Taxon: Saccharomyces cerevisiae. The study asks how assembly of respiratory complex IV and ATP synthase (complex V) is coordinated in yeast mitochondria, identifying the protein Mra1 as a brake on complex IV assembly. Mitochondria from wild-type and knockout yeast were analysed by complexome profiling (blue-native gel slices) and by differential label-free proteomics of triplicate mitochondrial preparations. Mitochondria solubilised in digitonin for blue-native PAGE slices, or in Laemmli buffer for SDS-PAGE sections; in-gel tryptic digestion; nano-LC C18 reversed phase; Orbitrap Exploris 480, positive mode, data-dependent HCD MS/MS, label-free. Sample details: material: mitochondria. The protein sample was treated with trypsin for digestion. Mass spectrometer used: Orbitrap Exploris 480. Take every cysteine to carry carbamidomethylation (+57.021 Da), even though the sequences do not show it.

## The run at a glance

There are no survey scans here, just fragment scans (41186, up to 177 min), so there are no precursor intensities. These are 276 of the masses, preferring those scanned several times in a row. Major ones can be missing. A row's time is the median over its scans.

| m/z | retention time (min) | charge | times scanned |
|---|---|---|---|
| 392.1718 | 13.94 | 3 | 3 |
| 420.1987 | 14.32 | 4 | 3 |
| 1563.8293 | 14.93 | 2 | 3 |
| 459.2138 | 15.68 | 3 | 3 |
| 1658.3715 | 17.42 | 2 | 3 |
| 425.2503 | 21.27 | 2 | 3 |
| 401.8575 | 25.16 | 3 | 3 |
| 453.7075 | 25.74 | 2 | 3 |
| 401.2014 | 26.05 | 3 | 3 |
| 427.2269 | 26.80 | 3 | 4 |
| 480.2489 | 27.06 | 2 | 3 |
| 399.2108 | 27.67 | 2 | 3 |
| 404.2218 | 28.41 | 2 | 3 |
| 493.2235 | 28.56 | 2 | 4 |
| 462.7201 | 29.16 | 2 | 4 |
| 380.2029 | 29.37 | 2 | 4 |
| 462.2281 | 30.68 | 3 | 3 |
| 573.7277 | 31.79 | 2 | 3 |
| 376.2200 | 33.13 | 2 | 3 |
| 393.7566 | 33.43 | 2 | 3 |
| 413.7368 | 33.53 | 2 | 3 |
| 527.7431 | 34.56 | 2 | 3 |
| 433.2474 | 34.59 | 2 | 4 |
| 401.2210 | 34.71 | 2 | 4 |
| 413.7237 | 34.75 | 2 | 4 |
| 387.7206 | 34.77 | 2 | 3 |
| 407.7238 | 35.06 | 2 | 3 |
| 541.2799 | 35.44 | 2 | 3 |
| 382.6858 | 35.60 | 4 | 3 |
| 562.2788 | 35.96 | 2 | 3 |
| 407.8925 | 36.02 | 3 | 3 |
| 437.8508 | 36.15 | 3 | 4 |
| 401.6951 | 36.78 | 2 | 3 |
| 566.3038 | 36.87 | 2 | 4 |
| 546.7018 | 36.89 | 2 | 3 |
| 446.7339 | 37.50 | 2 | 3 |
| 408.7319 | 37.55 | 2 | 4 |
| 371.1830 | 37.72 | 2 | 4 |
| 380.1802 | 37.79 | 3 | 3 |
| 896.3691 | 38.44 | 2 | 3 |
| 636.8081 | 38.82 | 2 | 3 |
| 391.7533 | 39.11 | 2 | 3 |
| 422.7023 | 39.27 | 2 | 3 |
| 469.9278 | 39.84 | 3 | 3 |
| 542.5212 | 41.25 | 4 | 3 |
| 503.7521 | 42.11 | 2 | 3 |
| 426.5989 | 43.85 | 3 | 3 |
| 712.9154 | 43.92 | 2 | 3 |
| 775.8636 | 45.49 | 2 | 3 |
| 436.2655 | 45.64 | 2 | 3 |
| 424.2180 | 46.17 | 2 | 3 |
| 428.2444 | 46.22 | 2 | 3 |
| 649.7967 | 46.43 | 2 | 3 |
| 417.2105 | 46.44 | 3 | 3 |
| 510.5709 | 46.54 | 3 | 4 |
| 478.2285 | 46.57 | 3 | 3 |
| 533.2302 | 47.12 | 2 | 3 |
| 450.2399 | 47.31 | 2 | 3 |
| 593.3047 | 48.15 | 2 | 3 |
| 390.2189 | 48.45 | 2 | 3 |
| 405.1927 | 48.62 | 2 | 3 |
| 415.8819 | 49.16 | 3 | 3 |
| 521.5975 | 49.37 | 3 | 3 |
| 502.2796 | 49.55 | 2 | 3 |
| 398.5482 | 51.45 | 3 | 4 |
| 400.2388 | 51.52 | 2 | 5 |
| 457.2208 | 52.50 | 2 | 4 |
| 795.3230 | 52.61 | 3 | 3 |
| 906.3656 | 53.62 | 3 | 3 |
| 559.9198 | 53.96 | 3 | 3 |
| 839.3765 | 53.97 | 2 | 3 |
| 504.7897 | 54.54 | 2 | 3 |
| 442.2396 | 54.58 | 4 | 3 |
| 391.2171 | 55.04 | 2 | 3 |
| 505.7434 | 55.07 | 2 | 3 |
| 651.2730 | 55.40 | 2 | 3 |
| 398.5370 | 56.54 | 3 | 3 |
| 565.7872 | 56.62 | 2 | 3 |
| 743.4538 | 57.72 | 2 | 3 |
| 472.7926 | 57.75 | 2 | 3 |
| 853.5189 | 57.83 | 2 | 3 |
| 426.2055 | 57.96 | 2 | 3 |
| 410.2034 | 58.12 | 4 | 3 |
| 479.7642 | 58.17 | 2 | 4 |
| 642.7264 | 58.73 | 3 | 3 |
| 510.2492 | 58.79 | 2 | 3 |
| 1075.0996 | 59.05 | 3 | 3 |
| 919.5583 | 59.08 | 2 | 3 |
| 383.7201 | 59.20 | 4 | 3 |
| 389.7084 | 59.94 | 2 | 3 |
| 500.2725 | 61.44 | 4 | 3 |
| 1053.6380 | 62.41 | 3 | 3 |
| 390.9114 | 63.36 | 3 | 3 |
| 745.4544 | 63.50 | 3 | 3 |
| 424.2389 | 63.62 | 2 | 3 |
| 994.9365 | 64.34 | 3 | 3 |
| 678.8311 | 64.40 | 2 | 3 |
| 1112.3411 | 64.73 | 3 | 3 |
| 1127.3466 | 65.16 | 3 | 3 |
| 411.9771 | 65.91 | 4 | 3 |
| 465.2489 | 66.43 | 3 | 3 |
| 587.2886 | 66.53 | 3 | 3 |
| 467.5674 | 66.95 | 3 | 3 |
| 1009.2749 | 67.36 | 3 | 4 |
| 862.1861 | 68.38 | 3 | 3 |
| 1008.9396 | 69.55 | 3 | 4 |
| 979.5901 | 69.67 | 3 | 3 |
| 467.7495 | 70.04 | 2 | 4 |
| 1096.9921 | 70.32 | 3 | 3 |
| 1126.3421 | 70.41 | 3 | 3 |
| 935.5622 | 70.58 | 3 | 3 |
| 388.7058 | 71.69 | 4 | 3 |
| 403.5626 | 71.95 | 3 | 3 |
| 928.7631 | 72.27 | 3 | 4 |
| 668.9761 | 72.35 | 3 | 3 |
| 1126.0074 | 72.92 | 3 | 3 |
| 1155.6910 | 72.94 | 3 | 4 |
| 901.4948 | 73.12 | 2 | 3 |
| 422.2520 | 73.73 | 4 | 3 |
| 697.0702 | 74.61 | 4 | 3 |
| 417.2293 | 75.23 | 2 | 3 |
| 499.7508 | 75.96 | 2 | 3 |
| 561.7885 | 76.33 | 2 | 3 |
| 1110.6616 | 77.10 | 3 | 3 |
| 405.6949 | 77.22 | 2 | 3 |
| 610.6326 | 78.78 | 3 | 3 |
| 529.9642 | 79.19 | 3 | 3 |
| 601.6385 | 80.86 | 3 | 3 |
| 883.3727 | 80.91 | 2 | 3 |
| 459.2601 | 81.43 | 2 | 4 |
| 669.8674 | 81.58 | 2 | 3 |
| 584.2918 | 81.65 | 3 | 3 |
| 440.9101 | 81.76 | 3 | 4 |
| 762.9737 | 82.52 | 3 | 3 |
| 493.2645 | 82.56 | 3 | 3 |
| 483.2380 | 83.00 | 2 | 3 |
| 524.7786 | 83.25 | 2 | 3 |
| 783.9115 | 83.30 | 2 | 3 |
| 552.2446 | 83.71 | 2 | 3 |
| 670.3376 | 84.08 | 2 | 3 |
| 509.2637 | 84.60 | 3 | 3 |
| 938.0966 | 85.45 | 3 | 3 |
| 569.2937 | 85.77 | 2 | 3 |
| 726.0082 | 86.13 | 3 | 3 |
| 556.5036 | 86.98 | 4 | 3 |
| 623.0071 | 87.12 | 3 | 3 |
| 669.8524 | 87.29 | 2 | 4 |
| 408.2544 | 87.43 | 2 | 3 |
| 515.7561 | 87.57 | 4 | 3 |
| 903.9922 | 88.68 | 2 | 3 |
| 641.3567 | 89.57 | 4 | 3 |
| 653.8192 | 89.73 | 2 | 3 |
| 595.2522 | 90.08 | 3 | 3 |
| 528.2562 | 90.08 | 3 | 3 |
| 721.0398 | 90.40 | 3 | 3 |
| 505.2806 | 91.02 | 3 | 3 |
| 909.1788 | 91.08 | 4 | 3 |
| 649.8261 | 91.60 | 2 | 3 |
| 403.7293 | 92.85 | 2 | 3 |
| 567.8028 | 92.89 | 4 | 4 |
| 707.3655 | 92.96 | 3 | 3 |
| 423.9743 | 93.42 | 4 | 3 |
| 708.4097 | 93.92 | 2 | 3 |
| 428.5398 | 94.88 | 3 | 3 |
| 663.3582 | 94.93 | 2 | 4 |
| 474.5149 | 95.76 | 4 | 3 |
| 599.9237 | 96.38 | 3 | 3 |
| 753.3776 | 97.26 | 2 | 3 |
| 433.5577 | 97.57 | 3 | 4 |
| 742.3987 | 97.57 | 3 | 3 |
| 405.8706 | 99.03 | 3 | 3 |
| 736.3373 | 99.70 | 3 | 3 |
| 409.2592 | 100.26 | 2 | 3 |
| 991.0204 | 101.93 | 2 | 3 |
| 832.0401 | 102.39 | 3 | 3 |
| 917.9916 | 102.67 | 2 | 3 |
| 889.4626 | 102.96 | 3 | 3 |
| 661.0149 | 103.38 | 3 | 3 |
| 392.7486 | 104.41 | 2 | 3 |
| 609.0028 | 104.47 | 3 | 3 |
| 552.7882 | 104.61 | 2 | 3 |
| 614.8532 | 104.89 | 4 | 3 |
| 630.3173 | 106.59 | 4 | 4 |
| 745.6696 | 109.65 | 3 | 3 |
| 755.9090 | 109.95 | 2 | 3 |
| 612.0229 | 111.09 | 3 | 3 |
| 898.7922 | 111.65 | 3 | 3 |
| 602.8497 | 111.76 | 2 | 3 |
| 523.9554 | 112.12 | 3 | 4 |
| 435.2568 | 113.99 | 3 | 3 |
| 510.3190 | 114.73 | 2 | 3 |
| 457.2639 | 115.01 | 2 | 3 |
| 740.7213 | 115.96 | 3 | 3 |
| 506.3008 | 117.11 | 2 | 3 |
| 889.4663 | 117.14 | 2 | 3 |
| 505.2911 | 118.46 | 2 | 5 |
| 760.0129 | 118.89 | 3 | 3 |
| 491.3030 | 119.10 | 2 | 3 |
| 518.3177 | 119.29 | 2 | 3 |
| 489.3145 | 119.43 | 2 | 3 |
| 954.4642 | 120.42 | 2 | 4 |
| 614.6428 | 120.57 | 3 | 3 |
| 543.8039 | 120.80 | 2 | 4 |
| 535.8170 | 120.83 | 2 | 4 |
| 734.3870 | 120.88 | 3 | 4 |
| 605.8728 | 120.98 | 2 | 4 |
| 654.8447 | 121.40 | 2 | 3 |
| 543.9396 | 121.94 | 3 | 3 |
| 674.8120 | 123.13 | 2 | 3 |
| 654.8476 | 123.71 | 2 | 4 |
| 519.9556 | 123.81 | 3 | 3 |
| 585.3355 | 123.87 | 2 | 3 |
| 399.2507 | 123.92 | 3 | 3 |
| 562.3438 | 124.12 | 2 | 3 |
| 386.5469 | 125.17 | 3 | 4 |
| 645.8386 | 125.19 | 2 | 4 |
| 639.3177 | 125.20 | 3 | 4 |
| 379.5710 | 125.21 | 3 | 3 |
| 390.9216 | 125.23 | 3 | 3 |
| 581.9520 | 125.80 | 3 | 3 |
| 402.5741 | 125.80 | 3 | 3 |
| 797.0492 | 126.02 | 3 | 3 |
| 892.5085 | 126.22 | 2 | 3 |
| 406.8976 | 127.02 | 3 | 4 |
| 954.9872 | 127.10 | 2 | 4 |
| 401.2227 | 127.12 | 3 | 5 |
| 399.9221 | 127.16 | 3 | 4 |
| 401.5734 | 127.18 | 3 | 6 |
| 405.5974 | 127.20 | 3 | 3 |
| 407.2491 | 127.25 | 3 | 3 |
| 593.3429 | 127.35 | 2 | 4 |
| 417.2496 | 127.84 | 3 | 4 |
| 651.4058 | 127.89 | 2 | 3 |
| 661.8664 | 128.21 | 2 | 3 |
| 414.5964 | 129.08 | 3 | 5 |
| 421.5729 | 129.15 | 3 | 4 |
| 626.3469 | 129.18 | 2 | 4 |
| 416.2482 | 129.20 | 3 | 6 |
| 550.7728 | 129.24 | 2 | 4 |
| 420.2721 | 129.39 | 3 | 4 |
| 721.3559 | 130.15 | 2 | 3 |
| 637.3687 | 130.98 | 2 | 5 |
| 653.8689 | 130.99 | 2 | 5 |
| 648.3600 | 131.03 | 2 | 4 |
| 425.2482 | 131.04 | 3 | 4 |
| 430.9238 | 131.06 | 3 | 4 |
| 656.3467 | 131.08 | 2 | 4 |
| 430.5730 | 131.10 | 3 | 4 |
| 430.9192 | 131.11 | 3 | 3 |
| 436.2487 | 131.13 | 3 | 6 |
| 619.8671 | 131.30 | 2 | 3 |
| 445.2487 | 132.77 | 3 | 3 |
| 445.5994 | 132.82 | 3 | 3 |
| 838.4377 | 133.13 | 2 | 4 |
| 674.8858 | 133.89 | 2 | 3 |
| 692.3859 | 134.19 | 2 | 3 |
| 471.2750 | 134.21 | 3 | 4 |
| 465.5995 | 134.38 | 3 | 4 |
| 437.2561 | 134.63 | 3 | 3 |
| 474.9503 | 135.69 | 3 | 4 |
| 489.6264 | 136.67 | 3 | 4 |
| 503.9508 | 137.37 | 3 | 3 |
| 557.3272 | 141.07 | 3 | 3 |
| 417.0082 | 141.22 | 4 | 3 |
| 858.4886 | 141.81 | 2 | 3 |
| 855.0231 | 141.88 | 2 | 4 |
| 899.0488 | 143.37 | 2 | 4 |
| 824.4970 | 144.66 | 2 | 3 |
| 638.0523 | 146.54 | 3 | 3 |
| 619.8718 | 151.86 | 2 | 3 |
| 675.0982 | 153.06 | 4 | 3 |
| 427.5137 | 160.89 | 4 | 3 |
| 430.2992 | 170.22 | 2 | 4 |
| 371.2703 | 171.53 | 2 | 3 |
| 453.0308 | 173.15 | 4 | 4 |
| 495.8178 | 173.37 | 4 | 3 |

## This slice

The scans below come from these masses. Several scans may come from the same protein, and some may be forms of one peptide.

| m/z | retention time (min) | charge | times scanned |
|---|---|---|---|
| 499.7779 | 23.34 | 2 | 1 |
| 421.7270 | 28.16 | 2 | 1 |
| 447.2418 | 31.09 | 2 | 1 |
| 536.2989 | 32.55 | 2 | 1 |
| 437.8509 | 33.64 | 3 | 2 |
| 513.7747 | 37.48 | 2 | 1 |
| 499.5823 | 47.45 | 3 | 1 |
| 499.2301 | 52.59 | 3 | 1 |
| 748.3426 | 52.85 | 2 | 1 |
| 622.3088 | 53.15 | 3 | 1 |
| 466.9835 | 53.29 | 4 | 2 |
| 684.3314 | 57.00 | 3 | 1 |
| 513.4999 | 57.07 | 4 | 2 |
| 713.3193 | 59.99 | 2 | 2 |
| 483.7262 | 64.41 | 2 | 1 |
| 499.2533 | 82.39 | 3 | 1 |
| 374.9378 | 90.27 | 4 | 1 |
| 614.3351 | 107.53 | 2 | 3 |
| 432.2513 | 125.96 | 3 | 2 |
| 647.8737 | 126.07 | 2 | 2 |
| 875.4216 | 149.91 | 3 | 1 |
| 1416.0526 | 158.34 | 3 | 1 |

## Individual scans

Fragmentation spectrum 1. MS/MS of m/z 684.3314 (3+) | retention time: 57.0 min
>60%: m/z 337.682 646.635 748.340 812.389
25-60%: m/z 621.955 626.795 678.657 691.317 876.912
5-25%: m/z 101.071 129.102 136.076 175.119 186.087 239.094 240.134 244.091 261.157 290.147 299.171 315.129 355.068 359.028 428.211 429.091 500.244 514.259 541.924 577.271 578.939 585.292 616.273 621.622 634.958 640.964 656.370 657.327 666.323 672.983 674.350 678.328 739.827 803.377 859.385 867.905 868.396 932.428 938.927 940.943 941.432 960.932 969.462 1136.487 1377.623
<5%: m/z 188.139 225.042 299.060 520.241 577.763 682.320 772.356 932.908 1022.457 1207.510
Fragment ions: {"175.119": "y1 +R", "290.147": "y2 +D", "674.350": "y5 +VRE", "337.682": "y5^2", "520.241": "y8^2 +YSD", "577.271": "y9^2 +N", "626.795": "y10^2 +V", "691.317": "y11^2 +E", "748.340": "y12^2 +N", "812.389": "y13^2 +K", "876.912": "y14^2 +E", "940.943": "y15^2 +Q", "969.462": "y16^2 +G", "646.635": "y16^3", "299.171": "b3 +LGQ", "428.211": "b4 +E", "1377.623": "b12", "938.927": "b16^2", "657.327": "y5-NH3", "772.356": "y6-NH3", "859.385": "y7-NH3", "1022.457": "y8-NH3", "1136.487": "y9-NH3", "682.320": "y11-H2O^2", "739.827": "y12-NH3^2", "803.377": "y13-H2O^2", "867.905": "y14-H2O^2", "868.396": "y14-NH3^2", "932.428": "y15-NH3^2", "960.932": "y16-NH3^2", "678.328": "precursor-H2O^3", "678.657": "precursor-NH3^3", "186.087": "internal GQ", "244.091": "internal NE", "315.129": "internal GQE", "500.244": "internal QEKN", "101.071": "Imm-Q", "136.076": "Imm-Y"}
Proposed sequence: LGQEKNEVNYSDVREDR (high, 99%)
From: Peroxisomal catalase A (CTA1, P15202)

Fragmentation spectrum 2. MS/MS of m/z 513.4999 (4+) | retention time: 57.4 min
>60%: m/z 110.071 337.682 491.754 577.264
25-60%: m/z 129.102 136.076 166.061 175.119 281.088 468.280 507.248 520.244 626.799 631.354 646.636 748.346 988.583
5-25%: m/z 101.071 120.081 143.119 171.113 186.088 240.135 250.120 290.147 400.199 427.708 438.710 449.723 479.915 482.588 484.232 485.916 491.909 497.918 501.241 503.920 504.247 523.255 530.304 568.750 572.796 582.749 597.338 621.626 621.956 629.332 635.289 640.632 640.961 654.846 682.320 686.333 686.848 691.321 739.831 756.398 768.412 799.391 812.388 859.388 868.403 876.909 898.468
Same neutral mass as scan 1, at another charge and at about the same time. Shared peaks include that scan's y8^2, y9^2, y10^2, y11^2, y12^2, y13^2, y14^2 and y16^3.
Fragment ions: {"175.119": "y1 +R", "290.147": "y2 +D", "337.682": "y5^2 +VRE", "438.710": "y7^2 +SD", "520.244": "y8^2 +Y", "577.264": "y9^2 +N", "626.799": "y10^2 +V", "691.321": "y11^2 +E", "748.346": "y12^2 +N", "812.388": "y13^2 +K", "876.909": "y14^2 +E", "646.636": "y16^3 +GQ", "171.113": "b2 +LG", "799.391": "b7", "400.199": "b7^2", "898.468": "b8 +V", "859.388": "y7-NH3", "568.750": "y9-NH3^2", "682.320": "y11-H2O^2", "739.831": "y12-NH3^2", "868.403": "y14-NH3^2", "143.119": "a2", "186.088": "internal GQ", "101.071": "Imm-Q", "136.076": "Imm-Y"}
Proposed sequence: LGQEKNEVNYSDVREDR (high, 99%)
From: Peroxisomal catalase A (CTA1, P15202)

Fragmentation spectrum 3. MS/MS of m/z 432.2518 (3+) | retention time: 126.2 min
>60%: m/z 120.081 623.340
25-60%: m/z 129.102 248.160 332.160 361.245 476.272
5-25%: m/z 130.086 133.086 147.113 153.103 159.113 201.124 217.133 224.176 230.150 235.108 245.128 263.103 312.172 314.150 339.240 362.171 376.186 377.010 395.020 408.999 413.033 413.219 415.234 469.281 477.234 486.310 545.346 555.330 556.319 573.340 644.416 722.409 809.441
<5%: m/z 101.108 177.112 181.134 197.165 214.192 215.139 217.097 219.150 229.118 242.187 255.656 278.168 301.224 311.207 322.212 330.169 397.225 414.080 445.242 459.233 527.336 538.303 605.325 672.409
Fragment ions: {"147.113": "y1 +K", "248.160": "y2 +T", "361.245": "y3 +L", "476.272": "y4 +D", "623.340": "y5 +F", "312.172": "y5^2", "722.409": "y6 +V", "809.441": "y7 +S", "242.187": "b2 +KL", "339.240": "b3 +P", "486.310": "b4 +F", "573.340": "b5 +S", "672.409": "b6 +V", "129.102": "y1-H2O", "130.086": "y1-NH3", "230.150": "y2-H2O", "605.325": "y5-H2O", "224.176": "b2-H2O", "322.212": "b3-NH3", "469.281": "b4-NH3", "555.330": "b5-H2O", "556.319": "b5-NH3", "278.168": "b5-H2O^2", "101.108": "a1", "214.192": "a2", "545.346": "a5", "644.416": "a6", "201.124": "internal DL-CO", "215.139": "internal LT", "217.097": "internal FS-H2O", "217.133": "internal PF-CO", "229.118": "internal DL", "235.108": "internal FS", "245.128": "internal PF", "263.103": "internal FD", "314.150": "internal PFS-H2O", "330.169": "internal DLT", "332.160": "internal PFS", "362.171": "internal VFD", "376.186": "internal FDL", "445.242": "internal LPFS", "477.234": "internal FDLT", "120.081": "Imm-F"}
Proposed sequence: KLPFSVFDLTK (high, 99%)
From: Peroxisomal catalase A (CTA1, P15202)

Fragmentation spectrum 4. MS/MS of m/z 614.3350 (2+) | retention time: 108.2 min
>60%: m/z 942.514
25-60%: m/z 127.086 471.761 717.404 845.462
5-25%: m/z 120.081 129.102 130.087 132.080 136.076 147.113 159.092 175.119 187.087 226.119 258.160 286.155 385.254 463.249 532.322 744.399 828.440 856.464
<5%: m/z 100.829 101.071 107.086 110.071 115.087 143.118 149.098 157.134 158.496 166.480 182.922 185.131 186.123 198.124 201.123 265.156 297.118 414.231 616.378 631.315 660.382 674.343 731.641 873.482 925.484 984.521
Fragment ions: {"175.119": "y1 +R", "385.254": "y3 +PL", "532.322": "y4 +F", "660.382": "y5 +Q", "717.404": "y6 +G", "845.462": "y7 +Q", "942.514": "y8 +P", "471.761": "y8^2", "286.155": "b2 +VW", "828.440": "y7-NH3", "925.484": "y8-NH3", "463.249": "y8-NH3^2", "258.160": "a2", "198.124": "internal PQ-CO", "226.119": "internal PQ", "101.071": "Imm-Q", "120.081": "Imm-F", "159.092": "Imm-W"}
Proposed sequence: VWPQGQFPLR (high, 99%)
From: Peroxisomal catalase A (CTA1, P15202)

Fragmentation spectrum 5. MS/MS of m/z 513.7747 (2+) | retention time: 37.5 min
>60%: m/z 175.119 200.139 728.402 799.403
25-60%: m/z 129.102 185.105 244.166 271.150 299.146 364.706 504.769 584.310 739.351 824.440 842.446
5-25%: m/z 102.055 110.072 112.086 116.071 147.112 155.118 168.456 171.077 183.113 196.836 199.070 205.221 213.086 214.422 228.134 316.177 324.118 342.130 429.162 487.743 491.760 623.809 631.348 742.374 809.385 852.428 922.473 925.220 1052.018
Fragment ions: {"175.119": "y1 +R", "631.348": "y5", "316.177": "y5^2", "728.402": "y6 +P", "364.706": "y6^2", "842.446": "y7 +N", "185.105": "b1 +(+27.99)-R", "299.146": "b2 +N", "739.351": "b6", "852.428": "b7 +L", "824.440": "y7-H2O", "271.150": "a2", "504.769": "precursor-H2O^2", "200.139": "internal NL-CO", "228.134": "internal NL", "112.086": "Imm-R-NH3"}
Proposed sequence: (+27.99)-RNPQTNLR (medium, 80%)
From: Peroxisomal catalase A (CTA1, P15202), if the peptide is right

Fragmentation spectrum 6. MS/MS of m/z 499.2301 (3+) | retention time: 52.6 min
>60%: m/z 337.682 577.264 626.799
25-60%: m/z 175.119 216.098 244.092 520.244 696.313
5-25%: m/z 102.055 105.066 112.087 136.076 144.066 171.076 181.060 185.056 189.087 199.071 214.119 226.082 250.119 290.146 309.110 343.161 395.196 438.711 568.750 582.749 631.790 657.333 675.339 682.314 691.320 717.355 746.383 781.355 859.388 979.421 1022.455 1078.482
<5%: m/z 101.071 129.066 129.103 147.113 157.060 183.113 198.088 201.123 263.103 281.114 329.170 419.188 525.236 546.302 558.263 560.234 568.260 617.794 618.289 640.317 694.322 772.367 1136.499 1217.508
Compared with scan 2, this peptide measures about 555.30 Da lighter. The peaks in common include that scan's y1, y2, y5^2, y7^2, y8^2, y9^2, y10^2 and y11^2. Moved by the same mass: that scan's b7 to 244.092 (b2 here), b8 to 343.161 (b3 here).
Fragment ions: {"175.119": "y1 +R", "290.146": "y2 +D", "419.188": "y3 +E", "337.682": "y5^2 +VR", "395.196": "y6^2 +D", "438.711": "y7^2 +S", "520.244": "y8^2 +Y", "577.264": "y9^2 +N", "626.799": "y10^2 +V", "691.320": "y11^2 +E", "244.092": "b2 +NE", "343.161": "b3 +V", "558.263": "y4-NH3", "657.333": "y5-NH3", "329.170": "y5-NH3^2", "859.388": "y7-NH3", "1022.455": "y8-NH3", "1136.499": "y9-NH3", "568.260": "y9-H2O^2", "568.750": "y9-NH3^2", "617.794": "y10-H2O^2", "618.289": "y10-NH3^2", "682.314": "y11-H2O^2", "226.082": "b2-H2O", "216.098": "a2", "214.119": "internal VN", "102.055": "Imm-E", "112.087": "Imm-R-NH3", "136.076": "Imm-Y"}
Proposed sequence: NEVNYSDVREDR (high, 99%)
From: Peroxisomal catalase A (CTA1, P15202)

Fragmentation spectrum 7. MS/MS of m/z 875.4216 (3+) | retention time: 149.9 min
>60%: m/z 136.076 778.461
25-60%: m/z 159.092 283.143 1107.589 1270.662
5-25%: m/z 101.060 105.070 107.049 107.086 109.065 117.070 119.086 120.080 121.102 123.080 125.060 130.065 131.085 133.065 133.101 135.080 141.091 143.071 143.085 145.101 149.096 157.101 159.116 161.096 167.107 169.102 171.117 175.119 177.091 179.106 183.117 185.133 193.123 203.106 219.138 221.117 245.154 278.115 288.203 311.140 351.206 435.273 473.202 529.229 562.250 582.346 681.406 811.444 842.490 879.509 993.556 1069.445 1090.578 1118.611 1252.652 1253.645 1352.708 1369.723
Fragment ions: {"175.119": "y1 +R", "288.203": "y2 +I", "435.273": "y3 +F", "582.346": "y4 +F", "681.406": "y5 +V", "778.461": "y6 +P", "879.509": "y7 +T", "993.556": "y8 +N", "1107.589": "y9 +N", "1270.662": "y10 +Y", "1369.723": "y11 +V", "311.140": "b2 +FY", "1069.445": "b9", "1090.578": "y9-NH3", "1252.652": "y10-H2O", "1253.645": "y10-NH3", "1352.708": "y11-NH3", "283.143": "a2", "278.115": "internal YN", "120.080": "Imm-F", "136.076": "Imm-Y", "159.092": "Imm-W"}
Proposed sequence: FYTEEGNLDWVYNNTPVFFIR (high, 99%)
From: Peroxisomal catalase A (CTA1, P15202)

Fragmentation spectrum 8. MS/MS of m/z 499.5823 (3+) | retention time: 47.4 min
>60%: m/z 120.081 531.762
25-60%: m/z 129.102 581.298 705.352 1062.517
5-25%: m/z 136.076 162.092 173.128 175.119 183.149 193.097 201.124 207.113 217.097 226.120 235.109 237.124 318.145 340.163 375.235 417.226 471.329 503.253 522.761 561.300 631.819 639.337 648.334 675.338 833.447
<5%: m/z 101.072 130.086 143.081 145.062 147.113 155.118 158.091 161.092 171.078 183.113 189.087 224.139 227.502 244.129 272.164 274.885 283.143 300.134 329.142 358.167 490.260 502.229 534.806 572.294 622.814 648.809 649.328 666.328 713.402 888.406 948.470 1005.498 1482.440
Fragment ions: {"175.119": "y1 +R", "375.235": "y3 +TV", "490.260": "y4 +D", "561.300": "y5 +A", "648.334": "y6 +S", "705.352": "y7 +G", "833.447": "y8 +K", "417.226": "y8^2", "948.470": "y9 +D", "1005.498": "y10 +G", "503.253": "y10^2", "1062.517": "y11 +G", "531.762": "y11^2", "581.298": "y12^2 +V", "631.819": "y13^2 +T", "675.338": "y14^2 +S", "235.109": "b2 +FS", "158.091": "y1-NH3", "237.124": "y4-NH3^2", "522.761": "y11-H2O^2", "572.294": "y12-H2O^2", "622.814": "y13-H2O^2", "666.328": "y14-H2O^2", "217.097": "b2-H2O", "318.145": "b3-H2O", "207.113": "a2", "145.062": "internal GS", "161.092": "internal ST-CO", "171.078": "internal ST-H2O", "173.128": "internal TV-CO", "183.113": "internal TV-H2O", "189.087": "internal ST", "201.124": "internal TV", "244.129": "internal DK", "120.081": "Imm-F"}
Proposed sequence: FSTVGGDKGSADTVR (high, 99%)
From: Peroxisomal catalase A (CTA1, P15202)

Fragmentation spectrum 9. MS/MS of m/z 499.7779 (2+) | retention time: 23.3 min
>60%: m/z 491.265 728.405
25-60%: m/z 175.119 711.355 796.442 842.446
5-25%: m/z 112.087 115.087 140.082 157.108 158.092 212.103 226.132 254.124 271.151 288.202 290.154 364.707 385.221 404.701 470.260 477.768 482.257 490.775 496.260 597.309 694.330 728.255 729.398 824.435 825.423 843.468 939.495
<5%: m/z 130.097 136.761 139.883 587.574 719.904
Fragment ions: {"175.119": "y1 +R", "288.202": "y2 +L", "728.405": "y6", "364.707": "y6^2", "842.446": "y7 +N", "271.151": "b2 +RN", "496.260": "b4 +PQ", "597.309": "b5 +T", "711.355": "b6 +N", "824.435": "b7 +L", "157.108": "y1-H2O", "158.092": "y1-NH3", "385.221": "y3-NH3", "825.423": "y7-NH3", "254.124": "b2-NH3", "290.154": "b5-H2O^2", "694.330": "b6-NH3", "796.442": "a7", "490.775": "precursor-H2O^2", "491.265": "precursor-NH3^2", "212.103": "internal NP", "112.087": "Imm-R-NH3"}
Proposed sequence: RNPQTNLR (high, 99%)
From: Peroxisomal catalase A (CTA1, P15202)

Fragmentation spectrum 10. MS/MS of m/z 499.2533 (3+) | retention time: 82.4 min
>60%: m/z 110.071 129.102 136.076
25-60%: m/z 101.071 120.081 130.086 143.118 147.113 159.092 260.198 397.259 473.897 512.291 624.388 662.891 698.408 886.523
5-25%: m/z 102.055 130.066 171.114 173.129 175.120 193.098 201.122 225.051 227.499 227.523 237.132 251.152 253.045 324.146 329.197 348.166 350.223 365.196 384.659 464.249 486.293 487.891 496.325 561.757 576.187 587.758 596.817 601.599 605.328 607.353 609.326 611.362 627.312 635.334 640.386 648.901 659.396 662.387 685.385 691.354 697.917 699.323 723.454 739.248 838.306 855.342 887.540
Fragment ions: {"147.113": "y1 +K", "260.198": "y2 +I", "397.259": "y3 +H", "496.325": "y4 +V", "624.388": "y5 +Q", "723.454": "y6 +V", "886.523": "y7 +Y", "512.291": "y8^2 +H", "605.328": "y9^2 +W", "691.354": "y11^2 +GD", "129.102": "y1-H2O", "130.086": "y1-NH3", "607.353": "y5-NH3", "596.817": "y9-NH3^2", "855.342": "b7-NH3", "251.152": "internal HI", "324.146": "internal WH", "365.196": "internal QVH", "101.071": "Imm-Q", "110.071": "Imm-H", "136.076": "Imm-Y", "159.092": "Imm-W"}
Proposed sequence: NGDWHYVQVHIK (high, 99%)
From: Peroxisomal catalase A (CTA1, P15202)

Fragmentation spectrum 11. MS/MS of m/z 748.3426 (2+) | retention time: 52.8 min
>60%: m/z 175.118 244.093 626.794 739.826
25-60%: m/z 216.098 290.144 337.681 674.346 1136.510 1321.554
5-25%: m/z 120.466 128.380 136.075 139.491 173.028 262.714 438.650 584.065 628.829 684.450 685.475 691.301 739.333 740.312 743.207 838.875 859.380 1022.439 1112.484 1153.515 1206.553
Same neutral mass as scan 6, in a different charge state and at about the same time. The peaks in common include that scan's b2, y1, y2 and y10^2.
Fragment ions: {"175.118": "y1 +R", "290.144": "y2 +D", "674.346": "y5 +VRE", "1153.515": "y9", "626.794": "y10^2 +V", "244.093": "b2 +NE", "1321.554": "b11", "859.380": "y7-NH3", "1022.439": "y8-NH3", "216.098": "a2", "739.333": "precursor-H2O^2", "739.826": "precursor-NH3^2", "136.075": "Imm-Y"}
Proposed sequence: NEVNYSDVREDR (fairly high, 90%)
From: Peroxisomal catalase A (CTA1, P15202)

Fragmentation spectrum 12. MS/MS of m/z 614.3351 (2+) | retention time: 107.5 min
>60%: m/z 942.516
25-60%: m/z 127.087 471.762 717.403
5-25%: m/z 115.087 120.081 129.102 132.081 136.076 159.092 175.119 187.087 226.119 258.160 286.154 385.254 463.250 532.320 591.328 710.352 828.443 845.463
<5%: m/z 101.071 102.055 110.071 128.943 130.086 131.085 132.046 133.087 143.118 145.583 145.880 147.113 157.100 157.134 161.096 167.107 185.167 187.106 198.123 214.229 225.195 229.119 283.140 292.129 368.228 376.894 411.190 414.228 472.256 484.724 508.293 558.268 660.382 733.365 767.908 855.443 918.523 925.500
Same precursor as scan 4. Recurring here: that scan's y1, y3, y4, y5, y6, y7, y8 and y8^2.
Fragment ions: {"175.119": "y1 +R", "385.254": "y3 +PL", "532.320": "y4 +F", "660.382": "y5 +Q", "717.403": "y6 +G", "845.463": "y7 +Q", "942.516": "y8 +P", "471.762": "y8^2", "286.154": "b2 +VW", "368.228": "y3-NH3", "828.443": "y7-NH3", "925.500": "y8-NH3", "463.250": "y8-NH3^2", "258.160": "a2", "198.123": "internal PQ-CO", "226.119": "internal PQ", "283.140": "internal PQG", "558.268": "internal PQGQF", "101.071": "Imm-Q", "120.081": "Imm-F", "159.092": "Imm-W"}
Proposed sequence: VWPQGQFPLR (high, 99%)
From: Peroxisomal catalase A (CTA1, P15202)

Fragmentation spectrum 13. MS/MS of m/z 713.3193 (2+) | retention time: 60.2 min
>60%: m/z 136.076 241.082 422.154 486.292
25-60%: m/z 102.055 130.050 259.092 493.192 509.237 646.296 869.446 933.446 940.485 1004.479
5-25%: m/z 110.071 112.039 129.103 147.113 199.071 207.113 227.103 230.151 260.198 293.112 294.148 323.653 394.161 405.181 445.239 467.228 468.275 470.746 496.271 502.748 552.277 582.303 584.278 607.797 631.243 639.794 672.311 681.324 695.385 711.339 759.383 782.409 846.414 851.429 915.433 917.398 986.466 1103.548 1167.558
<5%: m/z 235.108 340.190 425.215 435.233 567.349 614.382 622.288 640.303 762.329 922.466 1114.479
Fragment ions: {"147.113": "y1 +K", "294.148": "y2 +M(+15.99)", "509.237": "y4 +SQ", "646.296": "y5 +H", "759.383": "y6 +I", "846.414": "y7 +S", "933.446": "y8 +S", "467.228": "y8^2", "1004.479": "y9 +A", "502.748": "y9^2", "1167.558": "y10 +Y", "584.278": "y10^2", "130.050": "b1 +(+42.01)-S", "259.092": "b2 +E", "422.154": "b3 +Y", "493.192": "b4 +A", "917.398": "b8", "129.103": "y1-H2O", "230.151": "y2-CH4SO", "405.181": "y3-NH3", "445.239": "y4-CH4SO", "582.303": "y5-CH4SO", "695.385": "y6-CH4SO", "869.446": "y8-CH4SO", "915.433": "y8-H2O", "940.485": "y9-CH4SO", "986.466": "y9-H2O", "470.746": "y9-CH4SO^2", "1103.548": "y10-CH4SO", "552.277": "y10-CH4SO^2", "639.794": "y11-H2O^2", "241.082": "b2-H2O", "762.329": "b7-H2O", "1114.479": "b10-H2O", "102.055": "a1", "394.161": "a3", "681.324": "precursor-CH4SO^2", "207.113": "internal YA-CO", "235.108": "internal YA", "293.112": "internal EY", "425.215": "internal SSIH", "110.071": "Imm-H", "136.076": "Imm-Y"}
Proposed sequence: (+42.01)-SEYASSIHSQM(+15.99)K (high, 99%)
From: Protein YOP1 (YOP1, Q12402)

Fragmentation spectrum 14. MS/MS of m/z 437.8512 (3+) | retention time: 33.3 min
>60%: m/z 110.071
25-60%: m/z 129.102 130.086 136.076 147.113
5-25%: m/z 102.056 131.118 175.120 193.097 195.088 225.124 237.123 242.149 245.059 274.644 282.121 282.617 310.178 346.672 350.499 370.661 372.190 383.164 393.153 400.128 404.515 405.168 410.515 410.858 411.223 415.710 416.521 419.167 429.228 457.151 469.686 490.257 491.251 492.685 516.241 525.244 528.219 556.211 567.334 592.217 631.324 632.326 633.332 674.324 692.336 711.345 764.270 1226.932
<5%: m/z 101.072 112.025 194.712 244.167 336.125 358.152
Fragment ions: {"147.113": "y1 +K", "310.178": "y2 +Y", "411.223": "y3 +T", "274.644": "y4^2 +H", "692.336": "y6 +SG", "346.672": "y6^2", "525.244": "y9^2 +HGY", "350.499": "y9^3", "400.128": "b3 +(+27.99)-SM(+15.99)H", "457.151": "b4 +G", "764.270": "b7 +YSG", "129.102": "y1-H2O", "130.086": "y1-NH3", "674.324": "y6-H2O", "516.241": "y9-H2O^2", "245.059": "b2-H2O", "393.153": "b4-CH4SO", "556.211": "b5-CH4SO", "492.685": "b9-H2O^2", "416.521": "precursor-CH4SO^3", "195.088": "internal HG", "282.121": "internal SGH", "358.152": "internal HGY", "110.071": "Imm-H", "136.076": "Imm-Y"}
Proposed sequence: (+27.99)-SM(+15.99)HGYSGHTYK (fairly high, 85%)
From: Peroxisomal catalase A (CTA1, P15202)

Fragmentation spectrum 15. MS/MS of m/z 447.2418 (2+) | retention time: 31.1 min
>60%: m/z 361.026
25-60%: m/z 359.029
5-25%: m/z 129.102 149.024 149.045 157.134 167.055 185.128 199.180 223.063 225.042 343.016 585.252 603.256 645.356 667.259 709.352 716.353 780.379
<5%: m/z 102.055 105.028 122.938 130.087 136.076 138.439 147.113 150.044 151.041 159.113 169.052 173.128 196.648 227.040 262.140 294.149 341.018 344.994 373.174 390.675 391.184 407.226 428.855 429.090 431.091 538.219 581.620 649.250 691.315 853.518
Fragment ions: {"147.113": "y1 +K", "294.149": "y2 +M(+15.99)", "407.226": "y3 +I", "709.352": "y6 +SSQ", "780.379": "y7 +A", "185.128": "b2 +IA", "129.102": "y1-H2O", "130.087": "y1-NH3", "645.356": "y6-CH4SO", "157.134": "a2"}
Proposed sequence: IASSQIM(+15.99)K (medium, 80%)
From: Large ribosomal subunit protein bL19m (IMG1, P25626), if the peptide is right

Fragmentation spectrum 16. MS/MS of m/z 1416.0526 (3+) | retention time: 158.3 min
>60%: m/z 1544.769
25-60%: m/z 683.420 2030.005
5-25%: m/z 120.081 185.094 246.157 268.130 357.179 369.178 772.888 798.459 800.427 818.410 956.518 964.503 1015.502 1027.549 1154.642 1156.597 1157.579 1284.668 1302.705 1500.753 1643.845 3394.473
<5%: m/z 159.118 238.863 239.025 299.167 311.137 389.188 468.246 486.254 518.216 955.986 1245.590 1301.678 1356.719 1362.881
Fragment ions: {"246.157": "y2 +AR", "683.420": "y6", "798.459": "y7 +D", "956.518": "y9 +SA", "1027.549": "y10 +A", "1156.597": "y11 +E", "1284.668": "y12 +Q", "1544.769": "y14 +PY", "772.888": "y14^2", "1643.845": "y15 +V", "2030.005": "y19", "1015.502": "y19^2", "1154.642": "b10", "1301.678": "b11 +F", "185.094": "internal PS", "357.179": "internal LNE", "486.254": "internal PSTTV", "120.081": "Imm-F"}
Proposed sequence: IVLNENPLNFFAQVEQAAFAPSTTVPYQEASADPVLQAR (fairly high, 90%)
From: Peroxisomal catalase A (CTA1, P15202)

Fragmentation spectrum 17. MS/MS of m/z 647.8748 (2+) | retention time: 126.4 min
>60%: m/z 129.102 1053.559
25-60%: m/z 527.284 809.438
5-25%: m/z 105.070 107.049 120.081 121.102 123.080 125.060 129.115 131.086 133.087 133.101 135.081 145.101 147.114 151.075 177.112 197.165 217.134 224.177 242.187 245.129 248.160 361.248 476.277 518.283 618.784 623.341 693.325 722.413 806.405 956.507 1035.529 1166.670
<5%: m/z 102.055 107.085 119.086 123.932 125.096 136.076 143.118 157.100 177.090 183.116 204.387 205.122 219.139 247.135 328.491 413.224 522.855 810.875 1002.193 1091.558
Same neutral mass as scan 3, in a different charge state and at about the same time. The peaks in common include that scan's b2, y1, y2, y3, y4, y5, y6 and y7.
Fragment ions: {"147.114": "y1 +K", "248.160": "y2 +T", "361.248": "y3 +L", "476.277": "y4 +D", "623.341": "y5 +F", "722.413": "y6 +V", "809.438": "y7 +S", "956.507": "y8 +F", "1053.559": "y9 +P", "527.284": "y9^2", "242.187": "b2 +KL", "129.102": "y1-H2O", "518.283": "y9-H2O^2", "224.177": "b2-H2O", "217.134": "internal PF-CO", "245.129": "internal PF", "693.325": "internal PFSVFD", "120.081": "Imm-F"}
Proposed sequence: KLPFSVFDLTK (high, 99%)
From: Peroxisomal catalase A (CTA1, P15202)

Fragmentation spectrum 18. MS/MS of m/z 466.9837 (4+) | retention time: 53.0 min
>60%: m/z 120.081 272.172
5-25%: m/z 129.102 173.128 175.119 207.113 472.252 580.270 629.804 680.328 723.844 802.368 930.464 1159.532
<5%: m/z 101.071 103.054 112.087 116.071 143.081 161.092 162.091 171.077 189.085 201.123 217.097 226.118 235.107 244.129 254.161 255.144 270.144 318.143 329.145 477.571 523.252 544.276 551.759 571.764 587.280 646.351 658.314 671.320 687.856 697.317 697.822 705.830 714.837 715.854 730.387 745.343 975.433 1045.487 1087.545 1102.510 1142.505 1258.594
Relative to scan 8, the neutral mass is about 368.18 Da heavier. Shared peaks include that scan's b2 and y1. Moved by the same mass, divided by the ion's charge: scan 8's y11^2 to 715.854 (y14^2 here).
Fragment ions: {"175.119": "y1 +R", "272.172": "y2 +P", "715.854": "y14^2", "477.571": "y14^3", "544.276": "y16^3 +TV", "235.107": "b2 +FS", "254.161": "y2-H2O", "255.144": "y2-NH3", "217.097": "b2-H2O", "318.143": "b3-H2O", "207.113": "a2", "161.092": "internal ST-CO", "171.077": "internal ST-H2O", "173.128": "internal TV-CO", "189.085": "internal ST", "201.123": "internal TV", "244.129": "internal DK", "329.145": "internal VGGD", "472.252": "internal DTVR", "112.087": "Imm-R-NH3", "120.081": "Imm-F"}
Proposed sequence: FSTVGGDKGSADTVRDPR (low, 60%)
From: Peroxisomal catalase A (CTA1, P15202), if the peptide is right

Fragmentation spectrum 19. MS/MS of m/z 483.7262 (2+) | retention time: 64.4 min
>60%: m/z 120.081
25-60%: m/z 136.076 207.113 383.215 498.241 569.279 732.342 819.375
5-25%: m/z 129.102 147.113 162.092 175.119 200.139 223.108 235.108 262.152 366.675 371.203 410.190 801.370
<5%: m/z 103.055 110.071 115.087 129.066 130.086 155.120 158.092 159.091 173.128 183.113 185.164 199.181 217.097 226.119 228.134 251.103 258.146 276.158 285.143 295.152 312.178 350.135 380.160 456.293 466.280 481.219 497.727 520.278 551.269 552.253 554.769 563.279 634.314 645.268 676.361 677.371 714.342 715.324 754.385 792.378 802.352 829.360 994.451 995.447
Fragment ions: {"175.119": "y1 +R", "312.178": "y2 +H", "383.215": "y3 +A", "498.241": "y4 +D", "569.279": "y5 +A", "285.143": "y5^2", "732.342": "y6 +Y", "366.675": "y6^2", "819.375": "y7 +S", "410.190": "y7^2", "235.108": "b2 +FS", "158.092": "y1-NH3", "295.152": "y2-NH3", "481.219": "y4-NH3", "551.269": "y5-H2O", "552.253": "y5-NH3", "801.370": "y7-H2O", "802.352": "y7-NH3", "217.097": "b2-H2O", "380.160": "b3-H2O", "207.113": "a2", "223.108": "internal SY-CO", "251.103": "internal SY", "350.135": "internal YAD", "110.071": "Imm-H", "120.081": "Imm-F", "136.076": "Imm-Y"}
Proposed sequence: FSYADAHR (high, 99%)
From: Peroxisomal catalase A (CTA1, P15202)

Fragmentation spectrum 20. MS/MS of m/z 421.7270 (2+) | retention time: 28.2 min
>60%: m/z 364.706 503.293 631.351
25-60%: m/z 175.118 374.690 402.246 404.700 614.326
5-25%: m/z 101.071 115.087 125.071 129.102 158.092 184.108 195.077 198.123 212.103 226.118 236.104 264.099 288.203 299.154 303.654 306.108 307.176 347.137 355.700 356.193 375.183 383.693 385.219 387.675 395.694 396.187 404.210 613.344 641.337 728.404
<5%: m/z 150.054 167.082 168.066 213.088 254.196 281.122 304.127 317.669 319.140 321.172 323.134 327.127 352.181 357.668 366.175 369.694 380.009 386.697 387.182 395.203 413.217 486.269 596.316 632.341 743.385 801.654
Compared with scan 9, the neutral mass is about 156.10 Da lighter. The peaks in common include that scan's y1, y2, y6 and y6^2.
Fragment ions: {"175.118": "y1 +R", "288.203": "y2 +L", "402.246": "y3 +N", "503.293": "y4 +T", "631.351": "y5 +Q", "728.404": "y6 +P", "364.706": "y6^2", "212.103": "b2 +NP", "158.092": "y1-NH3", "385.219": "y3-NH3", "486.269": "y4-NH3", "613.344": "y5-H2O", "614.326": "y5-NH3", "307.176": "y5-H2O^2", "355.700": "y6-H2O^2", "356.193": "y6-NH3^2", "195.077": "b2-NH3", "323.134": "b3-NH3", "184.108": "a2", "413.217": "precursor-NH3^2", "198.123": "internal PQ-CO", "226.118": "internal PQ", "101.071": "Imm-Q"}
Proposed sequence: NPQTNLR (high, 99%)
From: Peroxisomal catalase A (CTA1, P15202)

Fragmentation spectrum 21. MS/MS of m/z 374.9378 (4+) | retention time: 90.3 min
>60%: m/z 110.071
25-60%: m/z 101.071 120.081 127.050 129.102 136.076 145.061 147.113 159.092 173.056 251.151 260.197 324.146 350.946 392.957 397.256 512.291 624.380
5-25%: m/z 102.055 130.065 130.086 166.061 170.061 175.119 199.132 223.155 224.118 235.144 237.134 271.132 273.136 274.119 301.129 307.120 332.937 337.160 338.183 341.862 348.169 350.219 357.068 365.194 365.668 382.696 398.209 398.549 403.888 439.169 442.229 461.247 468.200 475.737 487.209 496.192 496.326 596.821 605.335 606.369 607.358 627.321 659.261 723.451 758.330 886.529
Compared with scan 10, this peptide measures about 0.98 Da heavier. Shared peaks include that scan's y1, y2, y3, y4, y5, y6, y8^2 and y9^2.
Fragment ions: {"147.113": "y1 +K", "260.197": "y2 +I", "397.256": "y3 +H", "199.132": "y3^2", "496.326": "y4 +V", "624.380": "y5 +Q", "723.451": "y6 +V", "512.291": "y8^2 +HY", "341.862": "y8^3", "605.335": "y9^2 +W", "403.888": "y9^3", "442.229": "y10^3 +D", "173.056": "b2 +N(+0.98)G", "129.102": "y1-H2O", "130.086": "y1-NH3", "607.358": "y5-NH3", "596.821": "y9-NH3^2", "145.061": "a2", "223.155": "internal HI-CO", "237.134": "internal VH", "251.151": "internal HI", "273.136": "internal HY-CO", "301.129": "internal HY", "324.146": "internal WH", "350.219": "internal VHI", "365.194": "internal QVH", "439.169": "internal DWH", "487.209": "internal WHY", "496.192": "internal GDWH", "101.071": "Imm-Q", "110.071": "Imm-H", "136.076": "Imm-Y", "159.092": "Imm-W"}
Proposed sequence: N(+0.98)GDWHYVQVHIK (fairly high, 95%)
From: Peroxisomal catalase A (CTA1, P15202)

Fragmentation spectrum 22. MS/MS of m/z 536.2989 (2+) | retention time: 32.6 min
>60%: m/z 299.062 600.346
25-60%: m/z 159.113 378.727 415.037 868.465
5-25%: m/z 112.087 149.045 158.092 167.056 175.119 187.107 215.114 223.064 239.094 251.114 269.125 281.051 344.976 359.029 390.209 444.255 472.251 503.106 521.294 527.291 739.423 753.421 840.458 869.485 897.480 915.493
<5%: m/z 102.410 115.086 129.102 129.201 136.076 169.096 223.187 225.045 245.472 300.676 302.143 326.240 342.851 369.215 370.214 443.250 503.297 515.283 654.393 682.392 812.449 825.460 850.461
Fragment ions: {"175.119": "y1 +R", "390.209": "y4 +ASG", "503.297": "y5 +I", "600.346": "y6 +P", "300.676": "y6^2", "378.727": "y7^2 +R", "443.250": "y8^2 +E", "187.107": "b2 +SV", "472.251": "b4 +ER", "682.392": "b6 +PI", "753.421": "b7 +A", "840.458": "b8 +S", "897.480": "b9 +G", "158.092": "y1-NH3", "215.114": "y2-NH3", "302.143": "y3-NH3", "739.423": "y7-NH3", "370.214": "y7-NH3^2", "868.465": "y8-NH3", "169.096": "b2-H2O", "159.113": "a2", "444.255": "a4", "654.393": "a6", "869.485": "a9", "527.291": "precursor-H2O^2", "369.215": "internal PIAS", "112.087": "Imm-R-NH3"}
Proposed sequence: SVERPIASGR (high, 99%)
From: 4-hydroxybenzoate polyprenyltransferase, mitochondrial (COQ2, P32378)

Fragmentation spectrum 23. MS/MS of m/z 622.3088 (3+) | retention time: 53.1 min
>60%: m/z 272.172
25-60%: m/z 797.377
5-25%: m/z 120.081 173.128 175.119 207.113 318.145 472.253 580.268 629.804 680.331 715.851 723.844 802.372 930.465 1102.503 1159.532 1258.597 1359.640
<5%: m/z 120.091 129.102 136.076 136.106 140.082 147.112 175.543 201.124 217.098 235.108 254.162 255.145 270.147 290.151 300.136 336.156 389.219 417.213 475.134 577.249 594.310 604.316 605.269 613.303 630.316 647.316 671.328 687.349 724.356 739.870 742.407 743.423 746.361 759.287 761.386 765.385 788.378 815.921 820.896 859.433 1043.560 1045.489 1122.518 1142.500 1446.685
Compared with scan 8, this peptide measures about 368.18 Da heavier. The peaks in common include that scan's b2 and y1. Shifted by that mass, divided by the ion's charge: scan 8's y3 to 743.423 (y6 here), y10^2 to 687.349 (y13^2 here), y11^2 to 715.851 (y14^2 here), y12^2 to 765.385 (y15^2 here), y13^2 to 815.921 (y16^2 here).
Fragment ions: {"175.119": "y1 +R", "272.172": "y2 +P", "743.423": "y6", "687.349": "y13^2", "715.851": "y14^2 +G", "765.385": "y15^2 +V", "815.921": "y16^2 +T", "859.433": "y17^2 +S", "235.108": "b2 +FS", "336.156": "b3 +T", "1122.518": "b12", "739.870": "b15^2 +TVR", "797.377": "b16^2 +D", "254.162": "y2-H2O", "255.145": "y2-NH3", "217.098": "b2-H2O", "318.145": "b3-H2O", "417.213": "b4-H2O", "788.378": "b16-H2O^2", "207.113": "a2", "173.128": "internal TV-CO", "201.124": "internal TV", "472.253": "internal DTVR", "120.081": "Imm-F"}
Proposed sequence: FSTVGGDKGSADTVRDPR (high, 99%)
From: Peroxisomal catalase A (CTA1, P15202)

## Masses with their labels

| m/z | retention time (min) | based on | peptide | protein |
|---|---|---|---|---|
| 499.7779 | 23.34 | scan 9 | RNPQTNLR | CTA1 |
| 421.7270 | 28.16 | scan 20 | NPQTNLR | CTA1 |
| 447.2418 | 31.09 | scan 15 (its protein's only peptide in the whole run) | IASSQIM(+15.99)K (uncertain) | IMG1, if the peptide is right (rests on one peptide) |
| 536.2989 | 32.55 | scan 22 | SVERPIASGR | COQ2 |
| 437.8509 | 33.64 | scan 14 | (+27.99)-SM(+15.99)HGYSGHTYK | CTA1 |
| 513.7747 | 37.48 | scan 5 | (+27.99)-RNPQTNLR (uncertain) | CTA1, if the peptide is right |
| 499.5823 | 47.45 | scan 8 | FSTVGGDKGSADTVR | CTA1 |
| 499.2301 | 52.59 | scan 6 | NEVNYSDVREDR | CTA1 |
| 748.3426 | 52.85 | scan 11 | NEVNYSDVREDR | CTA1 |
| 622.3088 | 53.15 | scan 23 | FSTVGGDKGSADTVRDPR | CTA1 |
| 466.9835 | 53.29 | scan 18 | FSTVGGDKGSADTVRDPR (uncertain) | CTA1, if the peptide is right |
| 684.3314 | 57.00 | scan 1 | LGQEKNEVNYSDVREDR | CTA1 |
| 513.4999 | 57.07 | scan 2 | LGQEKNEVNYSDVREDR | CTA1 |
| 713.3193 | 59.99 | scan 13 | (+42.01)-SEYASSIHSQM(+15.99)K | YOP1 |
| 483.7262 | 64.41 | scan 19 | FSYADAHR | CTA1 |
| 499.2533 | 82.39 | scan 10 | NGDWHYVQVHIK | CTA1 |
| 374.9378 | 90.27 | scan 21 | N(+0.98)GDWHYVQVHIK | CTA1 |
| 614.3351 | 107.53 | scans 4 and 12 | VWPQGQFPLR | CTA1 |
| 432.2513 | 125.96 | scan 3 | KLPFSVFDLTK | CTA1 |
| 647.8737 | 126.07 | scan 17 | KLPFSVFDLTK | CTA1 |
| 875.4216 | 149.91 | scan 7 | FYTEEGNLDWVYNNTPVFFIR | CTA1 |
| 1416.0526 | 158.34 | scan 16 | IVLNENPLNFFAQVEQAAFAPSTTVPYQEASADPVLQAR | CTA1 |

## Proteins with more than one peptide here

- Scans 1, 2, 3, 4, 6, 7, 8, 9, 10, 11, 12, 14, 16, 17, 19, 20, 21 and 23: 13 peptides of Peroxisomal catalase A (CTA1, P15202). These scans cover residues 4-20, 108-125, 131-151, 165-172, 208-218, 223-234, 288-308, 313-351 and 353-360 of its 515 residues. Scans 5 and 18 may belong here too.